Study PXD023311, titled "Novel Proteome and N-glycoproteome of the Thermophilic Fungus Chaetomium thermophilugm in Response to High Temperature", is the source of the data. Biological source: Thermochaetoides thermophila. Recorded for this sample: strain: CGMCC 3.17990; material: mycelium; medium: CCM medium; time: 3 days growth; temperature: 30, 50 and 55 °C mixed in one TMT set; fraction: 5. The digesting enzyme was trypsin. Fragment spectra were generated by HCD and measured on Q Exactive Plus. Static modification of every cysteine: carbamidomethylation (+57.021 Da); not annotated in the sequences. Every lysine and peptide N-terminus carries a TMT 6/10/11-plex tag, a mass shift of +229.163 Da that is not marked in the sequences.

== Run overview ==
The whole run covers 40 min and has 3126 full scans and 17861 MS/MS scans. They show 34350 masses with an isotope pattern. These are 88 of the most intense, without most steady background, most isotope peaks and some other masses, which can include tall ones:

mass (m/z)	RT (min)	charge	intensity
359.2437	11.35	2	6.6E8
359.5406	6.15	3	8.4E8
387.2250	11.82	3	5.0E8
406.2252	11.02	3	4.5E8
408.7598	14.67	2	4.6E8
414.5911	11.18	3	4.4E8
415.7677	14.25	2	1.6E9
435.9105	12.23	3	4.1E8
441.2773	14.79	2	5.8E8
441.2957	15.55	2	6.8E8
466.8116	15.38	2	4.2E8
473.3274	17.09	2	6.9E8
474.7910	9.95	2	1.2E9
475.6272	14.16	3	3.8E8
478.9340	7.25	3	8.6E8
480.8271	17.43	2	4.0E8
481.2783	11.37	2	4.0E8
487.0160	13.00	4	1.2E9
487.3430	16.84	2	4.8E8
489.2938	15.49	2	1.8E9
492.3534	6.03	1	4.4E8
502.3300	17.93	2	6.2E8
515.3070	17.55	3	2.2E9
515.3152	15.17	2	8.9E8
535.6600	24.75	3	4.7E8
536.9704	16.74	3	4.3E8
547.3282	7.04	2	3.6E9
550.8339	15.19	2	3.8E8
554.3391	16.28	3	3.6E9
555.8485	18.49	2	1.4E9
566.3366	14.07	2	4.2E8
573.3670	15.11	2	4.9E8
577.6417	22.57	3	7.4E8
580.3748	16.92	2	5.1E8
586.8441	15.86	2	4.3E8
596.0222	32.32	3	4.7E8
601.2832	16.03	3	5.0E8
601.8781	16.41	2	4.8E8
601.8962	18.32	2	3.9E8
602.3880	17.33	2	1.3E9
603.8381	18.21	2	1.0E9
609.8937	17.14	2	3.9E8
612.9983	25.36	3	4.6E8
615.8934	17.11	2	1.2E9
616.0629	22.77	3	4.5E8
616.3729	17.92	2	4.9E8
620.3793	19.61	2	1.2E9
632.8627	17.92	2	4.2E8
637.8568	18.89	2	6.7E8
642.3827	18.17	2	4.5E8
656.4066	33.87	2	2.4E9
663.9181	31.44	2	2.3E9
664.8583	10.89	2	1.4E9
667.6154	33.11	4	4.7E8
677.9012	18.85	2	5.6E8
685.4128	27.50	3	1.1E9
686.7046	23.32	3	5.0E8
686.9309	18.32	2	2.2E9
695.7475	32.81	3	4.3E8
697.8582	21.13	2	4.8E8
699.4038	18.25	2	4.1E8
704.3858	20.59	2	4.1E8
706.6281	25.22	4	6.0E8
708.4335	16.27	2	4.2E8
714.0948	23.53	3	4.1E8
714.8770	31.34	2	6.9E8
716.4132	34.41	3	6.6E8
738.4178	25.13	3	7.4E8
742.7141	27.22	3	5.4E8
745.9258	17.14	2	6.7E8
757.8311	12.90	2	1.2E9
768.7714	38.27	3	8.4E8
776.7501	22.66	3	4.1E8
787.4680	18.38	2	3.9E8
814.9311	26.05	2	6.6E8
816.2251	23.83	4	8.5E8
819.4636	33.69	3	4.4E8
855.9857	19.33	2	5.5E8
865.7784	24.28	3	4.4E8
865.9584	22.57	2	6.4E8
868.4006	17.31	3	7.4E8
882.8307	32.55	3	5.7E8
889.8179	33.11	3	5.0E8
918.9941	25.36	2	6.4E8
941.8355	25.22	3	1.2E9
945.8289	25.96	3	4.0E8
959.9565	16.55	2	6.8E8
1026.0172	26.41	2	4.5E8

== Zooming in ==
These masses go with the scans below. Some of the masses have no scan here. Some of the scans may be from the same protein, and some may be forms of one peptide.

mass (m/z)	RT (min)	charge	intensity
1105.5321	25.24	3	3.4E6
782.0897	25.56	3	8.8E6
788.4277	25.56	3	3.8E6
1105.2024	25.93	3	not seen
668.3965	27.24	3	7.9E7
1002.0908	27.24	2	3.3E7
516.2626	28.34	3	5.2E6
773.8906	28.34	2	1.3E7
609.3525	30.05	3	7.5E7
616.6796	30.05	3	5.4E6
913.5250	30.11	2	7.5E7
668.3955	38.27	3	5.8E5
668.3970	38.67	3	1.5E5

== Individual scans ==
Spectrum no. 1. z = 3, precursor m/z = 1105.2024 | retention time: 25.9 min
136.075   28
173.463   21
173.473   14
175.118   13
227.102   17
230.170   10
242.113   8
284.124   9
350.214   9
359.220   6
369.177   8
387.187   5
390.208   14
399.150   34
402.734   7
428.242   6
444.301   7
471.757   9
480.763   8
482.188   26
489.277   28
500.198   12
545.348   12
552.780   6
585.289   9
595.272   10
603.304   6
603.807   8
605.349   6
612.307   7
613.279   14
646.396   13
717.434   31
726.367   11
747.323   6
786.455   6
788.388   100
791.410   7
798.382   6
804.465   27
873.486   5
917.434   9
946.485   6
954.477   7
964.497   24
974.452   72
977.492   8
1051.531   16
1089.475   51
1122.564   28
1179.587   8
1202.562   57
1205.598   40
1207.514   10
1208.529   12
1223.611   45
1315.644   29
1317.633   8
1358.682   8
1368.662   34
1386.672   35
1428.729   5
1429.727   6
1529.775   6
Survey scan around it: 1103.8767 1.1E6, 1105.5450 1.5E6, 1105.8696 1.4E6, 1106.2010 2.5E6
Sequence: TLTTASCSATYPEGDTLILN(deam)GEPSDVSGAR
Assignment confidence: 99%
Competing matches: none in contention
Protein: Diphosphomevalonate decarboxylase (CTHT_0020910, G0S3G3, Chaetomium thermophilum)
Peak assignments: 136.075 is imm(Y), 175.118 is y1, 227.102 is internal PE, 230.170 is intact tag, 284.124 is internal PEG, 387.187 is internal GDTL, 390.208 is y4, 399.150 is internal PEGD, 444.301 is b2, 489.277 is y5, 500.198 is internal PEGDT, 545.348 is b3, 613.279 is internal PEGDTL, 646.396 is b4, 717.434 is b5, 786.455 is b6-H2O, 788.388 is y8, 804.465 is b6, 917.434 is y9, 946.485 is b7-H2O, 964.497 is b7, 974.452 is y10, 1051.531 is b8, 1089.475 is y11, 1122.564 is b9, 1202.562 is y12, 1205.598 is b10-H2O, 1223.611 is b10, 1315.644 is y13, 1358.682 is a11, 1368.662 is b11-H2O, 1386.672 is b11, 1428.729 is y14, 1429.727 is y14 M+1, 1529.775 is y15

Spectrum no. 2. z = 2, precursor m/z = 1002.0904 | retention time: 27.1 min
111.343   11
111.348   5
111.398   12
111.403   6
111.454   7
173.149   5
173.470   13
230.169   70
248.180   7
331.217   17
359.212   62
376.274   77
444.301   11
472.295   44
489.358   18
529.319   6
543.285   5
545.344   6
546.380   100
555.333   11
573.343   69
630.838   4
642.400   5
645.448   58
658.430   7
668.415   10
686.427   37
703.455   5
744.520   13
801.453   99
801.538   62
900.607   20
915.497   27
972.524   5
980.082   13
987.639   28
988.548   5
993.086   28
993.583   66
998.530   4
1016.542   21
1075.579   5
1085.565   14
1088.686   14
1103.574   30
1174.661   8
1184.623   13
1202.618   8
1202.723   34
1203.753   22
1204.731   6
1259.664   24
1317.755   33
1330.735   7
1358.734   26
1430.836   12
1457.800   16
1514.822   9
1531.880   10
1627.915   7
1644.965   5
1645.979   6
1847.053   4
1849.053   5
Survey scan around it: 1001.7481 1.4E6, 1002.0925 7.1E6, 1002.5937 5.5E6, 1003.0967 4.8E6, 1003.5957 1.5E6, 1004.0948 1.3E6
Sequence: ELTIDNTSVGVVGIK
Assignment confidence: 99%
Competing matches: none in contention
Protein: Proteasome subunit alpha type (CTHT_0028210, G0S7I0, Chaetomium thermophilum)
Peak assignments: 230.169 is intact tag, 331.217 is a1, 359.212 is b1, 376.274 is y1, 444.301 is a2, 472.295 is b2, 489.358 is y2, 545.344 is a3, 546.380 is y3, 555.333 is b3-H2O, 573.343 is b3, 645.448 is y4, 658.430 is a4, 668.415 is b4-H2O, 686.427 is b4, 744.520 is y5, 801.453 is b5, 801.538 is y6, 900.607 is y7, 915.497 is b6, 987.639 is y8, 988.548 is a7, 993.086 is p-H2O++, 993.583 is p-NH3++, 998.530 is b7-H2O, 1016.542 is b7, 1075.579 is a8, 1085.565 is b8-H2O, 1088.686 is y9, 1103.574 is b8, 1184.623 is b9-H2O, 1202.723 is y10, 1259.664 is b10, 1317.755 is y11, 1330.735 is a11, 1358.734 is b11, 1430.836 is y12, 1457.800 is b12, 1514.822 is b13, 1531.880 is y13, 1627.915 is b14, 1644.965 is y14, 1645.979 is y14 M+1

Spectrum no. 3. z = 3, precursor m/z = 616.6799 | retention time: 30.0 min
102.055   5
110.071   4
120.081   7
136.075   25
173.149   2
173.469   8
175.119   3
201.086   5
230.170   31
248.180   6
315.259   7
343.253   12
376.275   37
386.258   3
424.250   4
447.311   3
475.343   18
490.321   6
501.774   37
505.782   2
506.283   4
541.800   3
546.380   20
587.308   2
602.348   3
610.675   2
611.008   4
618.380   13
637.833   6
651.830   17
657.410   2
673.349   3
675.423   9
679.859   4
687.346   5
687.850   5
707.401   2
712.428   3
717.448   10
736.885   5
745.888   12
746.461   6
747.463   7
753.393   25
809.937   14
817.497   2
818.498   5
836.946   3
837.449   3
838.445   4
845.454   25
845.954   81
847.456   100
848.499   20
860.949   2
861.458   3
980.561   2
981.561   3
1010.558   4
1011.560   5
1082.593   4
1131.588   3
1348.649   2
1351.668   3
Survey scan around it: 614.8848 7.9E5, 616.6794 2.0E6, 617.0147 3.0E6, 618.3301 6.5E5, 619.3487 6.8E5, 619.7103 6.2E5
Sequence: unknown

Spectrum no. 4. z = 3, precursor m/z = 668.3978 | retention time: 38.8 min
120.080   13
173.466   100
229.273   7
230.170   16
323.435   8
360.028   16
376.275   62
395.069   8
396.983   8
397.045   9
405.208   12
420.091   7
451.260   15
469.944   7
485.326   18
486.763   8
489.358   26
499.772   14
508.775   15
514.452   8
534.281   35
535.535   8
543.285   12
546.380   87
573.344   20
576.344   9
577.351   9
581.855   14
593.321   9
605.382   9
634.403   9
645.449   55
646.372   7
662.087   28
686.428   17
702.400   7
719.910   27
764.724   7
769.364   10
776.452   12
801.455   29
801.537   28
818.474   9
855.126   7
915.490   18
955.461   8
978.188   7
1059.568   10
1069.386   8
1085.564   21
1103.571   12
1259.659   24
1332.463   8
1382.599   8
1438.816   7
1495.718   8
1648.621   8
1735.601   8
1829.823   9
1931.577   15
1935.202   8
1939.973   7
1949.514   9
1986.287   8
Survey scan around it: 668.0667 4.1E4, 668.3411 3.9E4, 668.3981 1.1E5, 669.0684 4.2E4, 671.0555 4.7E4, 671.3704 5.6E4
The same neutral mass as scan 2, in a different charge state, but 12 min later. Recurring here: scan 2's b6, b8, b10, y1, y2, y3, y4 and y6.
Sequence: ELTIDNTSVGVVGIK
Assignment confidence: 99%
Competing matches: none in contention
Protein: Proteasome subunit alpha type (CTHT_0028210, G0S7I0, Chaetomium thermophilum)
Peak assignments: 230.170 is intact tag, 376.275 is y1, 489.358 is y2, 546.380 is y3, 573.344 is b3, 645.449 is y4, 686.428 is b4, 801.455 is b5, 801.537 is y6, 915.490 is b6, 1085.564 is b8-H2O, 1103.571 is b8, 1259.659 is b10

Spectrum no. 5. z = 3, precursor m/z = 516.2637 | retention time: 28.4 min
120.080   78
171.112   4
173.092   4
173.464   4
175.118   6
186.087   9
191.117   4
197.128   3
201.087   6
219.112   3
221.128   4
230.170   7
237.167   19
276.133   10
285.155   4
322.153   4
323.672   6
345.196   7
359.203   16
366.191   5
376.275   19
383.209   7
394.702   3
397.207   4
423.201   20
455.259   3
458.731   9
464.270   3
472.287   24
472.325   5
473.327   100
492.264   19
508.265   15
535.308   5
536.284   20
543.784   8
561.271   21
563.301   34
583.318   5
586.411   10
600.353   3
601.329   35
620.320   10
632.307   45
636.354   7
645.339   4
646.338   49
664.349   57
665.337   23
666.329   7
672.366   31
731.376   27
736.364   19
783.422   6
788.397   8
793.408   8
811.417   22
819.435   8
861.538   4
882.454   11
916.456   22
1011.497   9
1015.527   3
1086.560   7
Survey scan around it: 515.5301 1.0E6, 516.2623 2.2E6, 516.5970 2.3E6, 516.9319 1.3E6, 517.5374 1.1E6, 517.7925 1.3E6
Sequence: DFATFAEITM(ox)R
Assignment confidence: 99%
Competing matches: none in contention
Protein: Diphosphomevalonate decarboxylase (CTHT_0020910, G0S3G3, Chaetomium thermophilum)
Peak assignments: 120.080 is imm(F), 173.092 is internal AT, 175.118 is y1, 191.117 is internal FA-CO, 201.087 is internal AE, 219.112 is internal FA, 230.170 is intact tag, 322.153 is y2, 345.196 is b1, 359.203 is y3-CH4SO, 423.201 is y3, 464.270 is a2, 472.287 is y4-CH4SO, 492.264 is b2, 535.308 is a3, 536.284 is y4, 563.301 is b3, 601.329 is y5-CH4SO, 636.354 is a4, 646.338 is b4-H2O, 664.349 is b4, 672.366 is y6-CH4SO, 736.364 is y6, 783.422 is a5, 793.408 is b5-H2O, 811.417 is b5, 819.435 is y7-CH4SO, 882.454 is b6, 1011.497 is b7

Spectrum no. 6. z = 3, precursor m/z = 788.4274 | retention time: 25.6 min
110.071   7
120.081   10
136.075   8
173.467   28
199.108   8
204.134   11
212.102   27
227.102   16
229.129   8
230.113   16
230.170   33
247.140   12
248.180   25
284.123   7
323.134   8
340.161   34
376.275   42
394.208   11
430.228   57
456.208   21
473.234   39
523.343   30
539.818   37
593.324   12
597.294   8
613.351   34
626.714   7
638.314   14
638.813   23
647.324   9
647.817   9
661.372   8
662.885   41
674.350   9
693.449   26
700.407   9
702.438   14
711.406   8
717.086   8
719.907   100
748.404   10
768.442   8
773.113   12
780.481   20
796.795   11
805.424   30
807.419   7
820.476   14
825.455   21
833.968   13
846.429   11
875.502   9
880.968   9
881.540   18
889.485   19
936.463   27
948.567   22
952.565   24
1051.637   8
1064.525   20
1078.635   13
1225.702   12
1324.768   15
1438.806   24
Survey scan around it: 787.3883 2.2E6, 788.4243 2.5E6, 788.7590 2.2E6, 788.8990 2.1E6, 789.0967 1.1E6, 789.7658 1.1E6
Sequence: GVSSTSGM(ox)QQTVATSGLFK as its M+3 isotope
Assignment confidence: 98%
Competing matches: none in contention
Protein: Diphosphomevalonate decarboxylase (CTHT_0020910, G0S3G3, Chaetomium thermophilum)
Peak assignments: 120.081 is imm(F), 230.170 is intact tag, 376.275 is y1, 523.343 is y2, 661.372 is b5, 693.449 is y4, 748.404 is b6, 780.481 is y5, 805.424 is b7, 952.565 is y7, 1051.637 is y8

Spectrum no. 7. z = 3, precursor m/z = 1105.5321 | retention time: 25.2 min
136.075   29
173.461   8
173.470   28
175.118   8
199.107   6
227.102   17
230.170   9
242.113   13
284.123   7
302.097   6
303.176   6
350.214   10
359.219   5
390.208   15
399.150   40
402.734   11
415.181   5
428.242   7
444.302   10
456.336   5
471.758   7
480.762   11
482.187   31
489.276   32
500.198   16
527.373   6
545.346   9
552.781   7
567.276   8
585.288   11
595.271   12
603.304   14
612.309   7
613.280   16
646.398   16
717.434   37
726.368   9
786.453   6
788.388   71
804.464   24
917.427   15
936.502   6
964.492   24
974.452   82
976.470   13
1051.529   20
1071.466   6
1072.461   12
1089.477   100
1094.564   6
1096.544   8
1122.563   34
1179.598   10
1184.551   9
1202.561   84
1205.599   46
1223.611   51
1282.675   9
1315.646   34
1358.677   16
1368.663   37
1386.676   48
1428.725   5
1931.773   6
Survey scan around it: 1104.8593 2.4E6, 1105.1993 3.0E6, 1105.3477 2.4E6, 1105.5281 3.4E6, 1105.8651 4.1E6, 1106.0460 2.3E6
Sequence: TLTTASCSATYPEGDTLILN(deam)GEPSDVSGAR as its M+1 isotope
Assignment confidence: 90%
Competing matches: none in contention
Protein: Diphosphomevalonate decarboxylase (CTHT_0020910, G0S3G3, Chaetomium thermophilum)
Peak assignments: 136.075 is imm(Y), 175.118 is y1, 199.107 is internal PE-CO, 227.102 is internal PE, 230.170 is intact tag, 284.123 is internal PEG, 302.097 is internal EGD, 303.176 is y3, 390.208 is y4, 399.150 is internal PEGD, 415.181 is internal LN(deam)GE, 444.302 is b2, 489.276 is y5, 500.198 is internal PEGDT, 545.346 is b3, 613.280 is internal PEGDTL, 646.398 is b4, 717.434 is b5, 786.453 is b6-H2O, 788.388 is y8, 804.464 is b6, 917.427 is y9, 936.502 is a7, 964.492 is b7, 974.452 is y10, 1051.529 is b8, 1071.466 is y11-H2O, 1072.461 is y11-NH3, 1089.477 is y11, 1094.564 is a9, 1122.563 is b9, 1184.551 is y12-H2O, 1202.561 is y12, 1205.599 is b10-H2O, 1223.611 is b10, 1315.646 is y13, 1358.677 is a11, 1368.663 is b11-H2O, 1386.676 is b11, 1428.725 is y14

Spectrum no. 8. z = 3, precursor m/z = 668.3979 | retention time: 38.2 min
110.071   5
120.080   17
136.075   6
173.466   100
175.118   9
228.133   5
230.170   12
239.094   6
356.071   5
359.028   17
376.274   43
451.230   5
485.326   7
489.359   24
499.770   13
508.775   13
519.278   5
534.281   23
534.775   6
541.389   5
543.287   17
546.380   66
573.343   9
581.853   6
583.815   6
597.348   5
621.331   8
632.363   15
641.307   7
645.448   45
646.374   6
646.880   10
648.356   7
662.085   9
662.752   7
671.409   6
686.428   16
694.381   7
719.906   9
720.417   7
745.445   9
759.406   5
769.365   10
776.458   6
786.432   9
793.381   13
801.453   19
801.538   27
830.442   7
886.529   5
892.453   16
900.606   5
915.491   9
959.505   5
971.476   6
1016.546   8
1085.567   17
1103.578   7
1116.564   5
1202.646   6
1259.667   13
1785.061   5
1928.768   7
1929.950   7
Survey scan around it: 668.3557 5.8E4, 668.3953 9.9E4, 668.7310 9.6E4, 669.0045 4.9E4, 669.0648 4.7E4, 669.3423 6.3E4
The same precursor as scan 4. The peaks in common include scan 4's b6, b8, b10, y1, y2, y3, y4 and y6.
Sequence: ELTIDNTSVGVVGIK
Assignment confidence: 99%
Competing matches: none in contention
Protein: Proteasome subunit alpha type (CTHT_0028210, G0S7I0, Chaetomium thermophilum)
Peak assignments: 230.170 is intact tag, 376.274 is y1, 489.359 is y2, 546.380 is y3, 573.343 is b3, 645.448 is y4, 686.428 is b4, 801.453 is b5, 801.538 is y6, 900.606 is y7, 915.491 is b6, 1016.546 is b7, 1085.567 is b8-H2O, 1103.578 is b8, 1202.646 is b9, 1259.667 is b10

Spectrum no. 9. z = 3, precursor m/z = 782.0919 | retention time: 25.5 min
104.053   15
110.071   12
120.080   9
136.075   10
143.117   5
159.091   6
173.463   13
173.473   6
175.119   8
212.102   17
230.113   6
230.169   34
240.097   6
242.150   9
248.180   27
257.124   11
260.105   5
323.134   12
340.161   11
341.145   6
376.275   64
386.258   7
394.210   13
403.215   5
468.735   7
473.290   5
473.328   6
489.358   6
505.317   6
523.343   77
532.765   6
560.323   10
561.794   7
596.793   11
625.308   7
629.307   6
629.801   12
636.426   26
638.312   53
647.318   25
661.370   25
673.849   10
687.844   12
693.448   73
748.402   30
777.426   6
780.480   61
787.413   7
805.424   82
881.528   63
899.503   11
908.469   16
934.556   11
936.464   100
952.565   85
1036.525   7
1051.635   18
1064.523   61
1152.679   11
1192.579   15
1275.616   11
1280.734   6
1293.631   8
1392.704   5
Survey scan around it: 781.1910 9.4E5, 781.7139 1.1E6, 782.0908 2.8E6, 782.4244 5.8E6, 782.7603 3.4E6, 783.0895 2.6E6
Sequence: GVSSTSGMQQTVATSGLFK
Assignment confidence: 99%
Competing matches: none in contention
Protein: Diphosphomevalonate decarboxylase (CTHT_0020910, G0S3G3, Chaetomium thermophilum)
Peak assignments: 104.053 is imm(M), 120.080 is imm(F), 212.102 is internal QT-H2O, 230.113 is internal QT, 230.169 is intact tag, 257.124 is internal QQ, 260.105 is internal MQ, 376.275 is y1, 386.258 is b2, 473.290 is b3, 523.343 is y2, 560.323 is b4, 636.426 is y3, 661.370 is b5, 693.448 is y4, 748.402 is b6, 777.426 is a7, 780.480 is y5, 787.413 is b7-H2O, 805.424 is b7, 881.528 is y6, 908.469 is a8, 934.556 is y7-H2O, 936.464 is b8, 952.565 is y7, 1036.525 is a9, 1051.635 is y8, 1064.523 is b9, 1152.679 is y9, 1192.579 is b10, 1275.616 is b11-H2O, 1280.734 is y10, 1293.631 is b11, 1392.704 is b12

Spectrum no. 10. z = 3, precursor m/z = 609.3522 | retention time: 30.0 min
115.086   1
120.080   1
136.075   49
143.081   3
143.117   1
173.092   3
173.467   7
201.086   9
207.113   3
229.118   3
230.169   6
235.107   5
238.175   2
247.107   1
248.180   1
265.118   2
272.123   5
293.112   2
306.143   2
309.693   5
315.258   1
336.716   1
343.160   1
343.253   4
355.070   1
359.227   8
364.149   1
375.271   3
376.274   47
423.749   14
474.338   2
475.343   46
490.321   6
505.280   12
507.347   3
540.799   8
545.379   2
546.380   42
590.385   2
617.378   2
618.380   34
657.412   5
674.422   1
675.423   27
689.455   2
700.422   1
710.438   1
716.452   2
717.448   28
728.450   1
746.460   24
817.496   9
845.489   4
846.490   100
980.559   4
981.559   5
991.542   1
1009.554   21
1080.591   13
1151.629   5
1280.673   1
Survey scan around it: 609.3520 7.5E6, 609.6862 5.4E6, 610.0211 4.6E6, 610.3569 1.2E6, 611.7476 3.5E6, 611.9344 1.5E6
Sequence: IFQVEYAAEAVK
Assignment confidence: 99%
Competing matches: none in contention
Protein: Proteasome subunit alpha type (CTHT_0028210, G0S7I0, Chaetomium thermophilum)
Peak assignments: 115.086 is internal AA-CO, 120.080 is imm(F), 136.075 is imm(Y), 143.081 is internal AA, 173.092 is internal AE-CO, 201.086 is internal AE, 207.113 is internal YA-CO, 229.118 is internal VE, 230.169 is intact tag, 235.107 is internal YA, 238.175 is y2++, 265.118 is internal EY-CO, 272.123 is internal AAE, 293.112 is internal EY, 306.143 is internal YAA, 315.258 is a1, 343.160 is internal AAEA, 343.253 is b1, 364.149 is internal EYA, 376.274 is y1, 475.343 is y2, 490.321 is b2, 546.380 is y3, 590.385 is a3, 618.380 is b3, 657.412 is y4-H2O, 675.423 is y4, 689.455 is a4, 700.422 is b4-NH3, 717.448 is b4, 728.450 is y5-H2O, 746.460 is y5, 817.496 is y6, 846.490 is b5, 980.559 is y7, 981.559 is a6, 991.542 is b6-H2O, 1009.554 is b6, 1080.591 is b7, 1151.629 is b8, 1280.673 is b9

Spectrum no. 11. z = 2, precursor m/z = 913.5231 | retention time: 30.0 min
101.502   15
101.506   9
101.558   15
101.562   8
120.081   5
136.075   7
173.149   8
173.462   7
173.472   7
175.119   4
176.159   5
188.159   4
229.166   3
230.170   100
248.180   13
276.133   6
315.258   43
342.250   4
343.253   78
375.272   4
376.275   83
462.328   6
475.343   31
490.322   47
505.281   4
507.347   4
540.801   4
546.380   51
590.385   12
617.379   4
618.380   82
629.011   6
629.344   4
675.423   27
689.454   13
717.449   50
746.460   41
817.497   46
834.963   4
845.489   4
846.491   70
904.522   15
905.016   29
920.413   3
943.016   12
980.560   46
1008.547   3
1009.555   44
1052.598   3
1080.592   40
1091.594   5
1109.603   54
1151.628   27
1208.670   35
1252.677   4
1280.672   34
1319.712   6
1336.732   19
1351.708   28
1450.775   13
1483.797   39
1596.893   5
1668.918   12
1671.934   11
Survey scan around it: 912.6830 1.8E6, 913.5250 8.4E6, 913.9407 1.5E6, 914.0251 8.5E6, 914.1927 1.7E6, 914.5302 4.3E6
The same neutral mass as scan 10, in a different charge state and at about the same time. The peaks in common include scan 10's b9, y1, y2, y3, y4, y5, y6 and y7.
Sequence: IFQVEYAAEAVK
Assignment confidence: 99%
Competing matches: none in contention
Protein: Proteasome subunit alpha type (CTHT_0028210, G0S7I0, Chaetomium thermophilum)
Peak assignments: 120.081 is imm(F), 136.075 is imm(Y), 230.170 is intact tag, 276.133 is internal FQ, 315.258 is a1, 343.253 is b1, 376.275 is y1, 462.328 is a2, 475.343 is y2, 490.322 is b2, 546.380 is y3, 590.385 is a3, 618.380 is b3, 675.423 is y4, 689.454 is a4, 717.449 is b4, 746.460 is y5, 817.497 is y6, 846.491 is b5, 904.522 is p-H2O++, 905.016 is p-NH3++, 980.560 is y7, 1009.555 is b6, 1052.598 is a7, 1080.592 is b7, 1091.594 is y8-H2O, 1109.603 is y8, 1151.628 is b8, 1208.670 is y9, 1252.677 is a9, 1280.672 is b9, 1319.712 is y10-NH3, 1336.732 is y10, 1351.708 is b10, 1450.775 is b11, 1483.797 is y11

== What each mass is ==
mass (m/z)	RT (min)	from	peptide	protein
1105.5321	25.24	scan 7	TLTTASCSATYPEGDTLILN(deam)GEPSDVSGAR as its M+1 isotope	Diphosphomevalonate decarboxylase (G0S3G3)
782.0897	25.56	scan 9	GVSSTSGMQQTVATSGLFK	Diphosphomevalonate decarboxylase (G0S3G3)
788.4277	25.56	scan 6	GVSSTSGM(ox)QQTVATSGLFK as its M+3 isotope	Diphosphomevalonate decarboxylase (G0S3G3)
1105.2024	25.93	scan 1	TLTTASCSATYPEGDTLILN(deam)GEPSDVSGAR	Diphosphomevalonate decarboxylase (G0S3G3)
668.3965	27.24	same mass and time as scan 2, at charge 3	ELTIDNTSVGVVGIK	Proteasome subunit alpha type (G0S7I0)
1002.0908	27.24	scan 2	ELTIDNTSVGVVGIK	Proteasome subunit alpha type (G0S7I0)
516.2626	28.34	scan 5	DFATFAEITM(ox)R	Diphosphomevalonate decarboxylase (G0S3G3)
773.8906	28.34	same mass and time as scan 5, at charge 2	DFATFAEITM(ox)R	Diphosphomevalonate decarboxylase (G0S3G3)
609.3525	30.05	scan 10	IFQVEYAAEAVK	Proteasome subunit alpha type (G0S7I0)
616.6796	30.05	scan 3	unknown	-
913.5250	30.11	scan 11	IFQVEYAAEAVK	Proteasome subunit alpha type (G0S7I0)
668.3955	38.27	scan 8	ELTIDNTSVGVVGIK	Proteasome subunit alpha type (G0S7I0)
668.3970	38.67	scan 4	ELTIDNTSVGVVGIK	Proteasome subunit alpha type (G0S7I0)

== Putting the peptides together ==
- Scans 1, 5, 6, 7 and 9: 3 peptides of Diphosphomevalonate decarboxylase (CTHT_0020910, G0S3G3, Chaetomium thermophilum). These scans cover residues 49-78, 209-227 and 249-259 of its 394 residues.
- Scans 2, 4, 8, 10 and 11: 2 peptides of Proteasome subunit alpha type (CTHT_0028210, G0S7I0, Chaetomium thermophilum). These scans cover residues 19-30 and 193-207 of its 251 residues.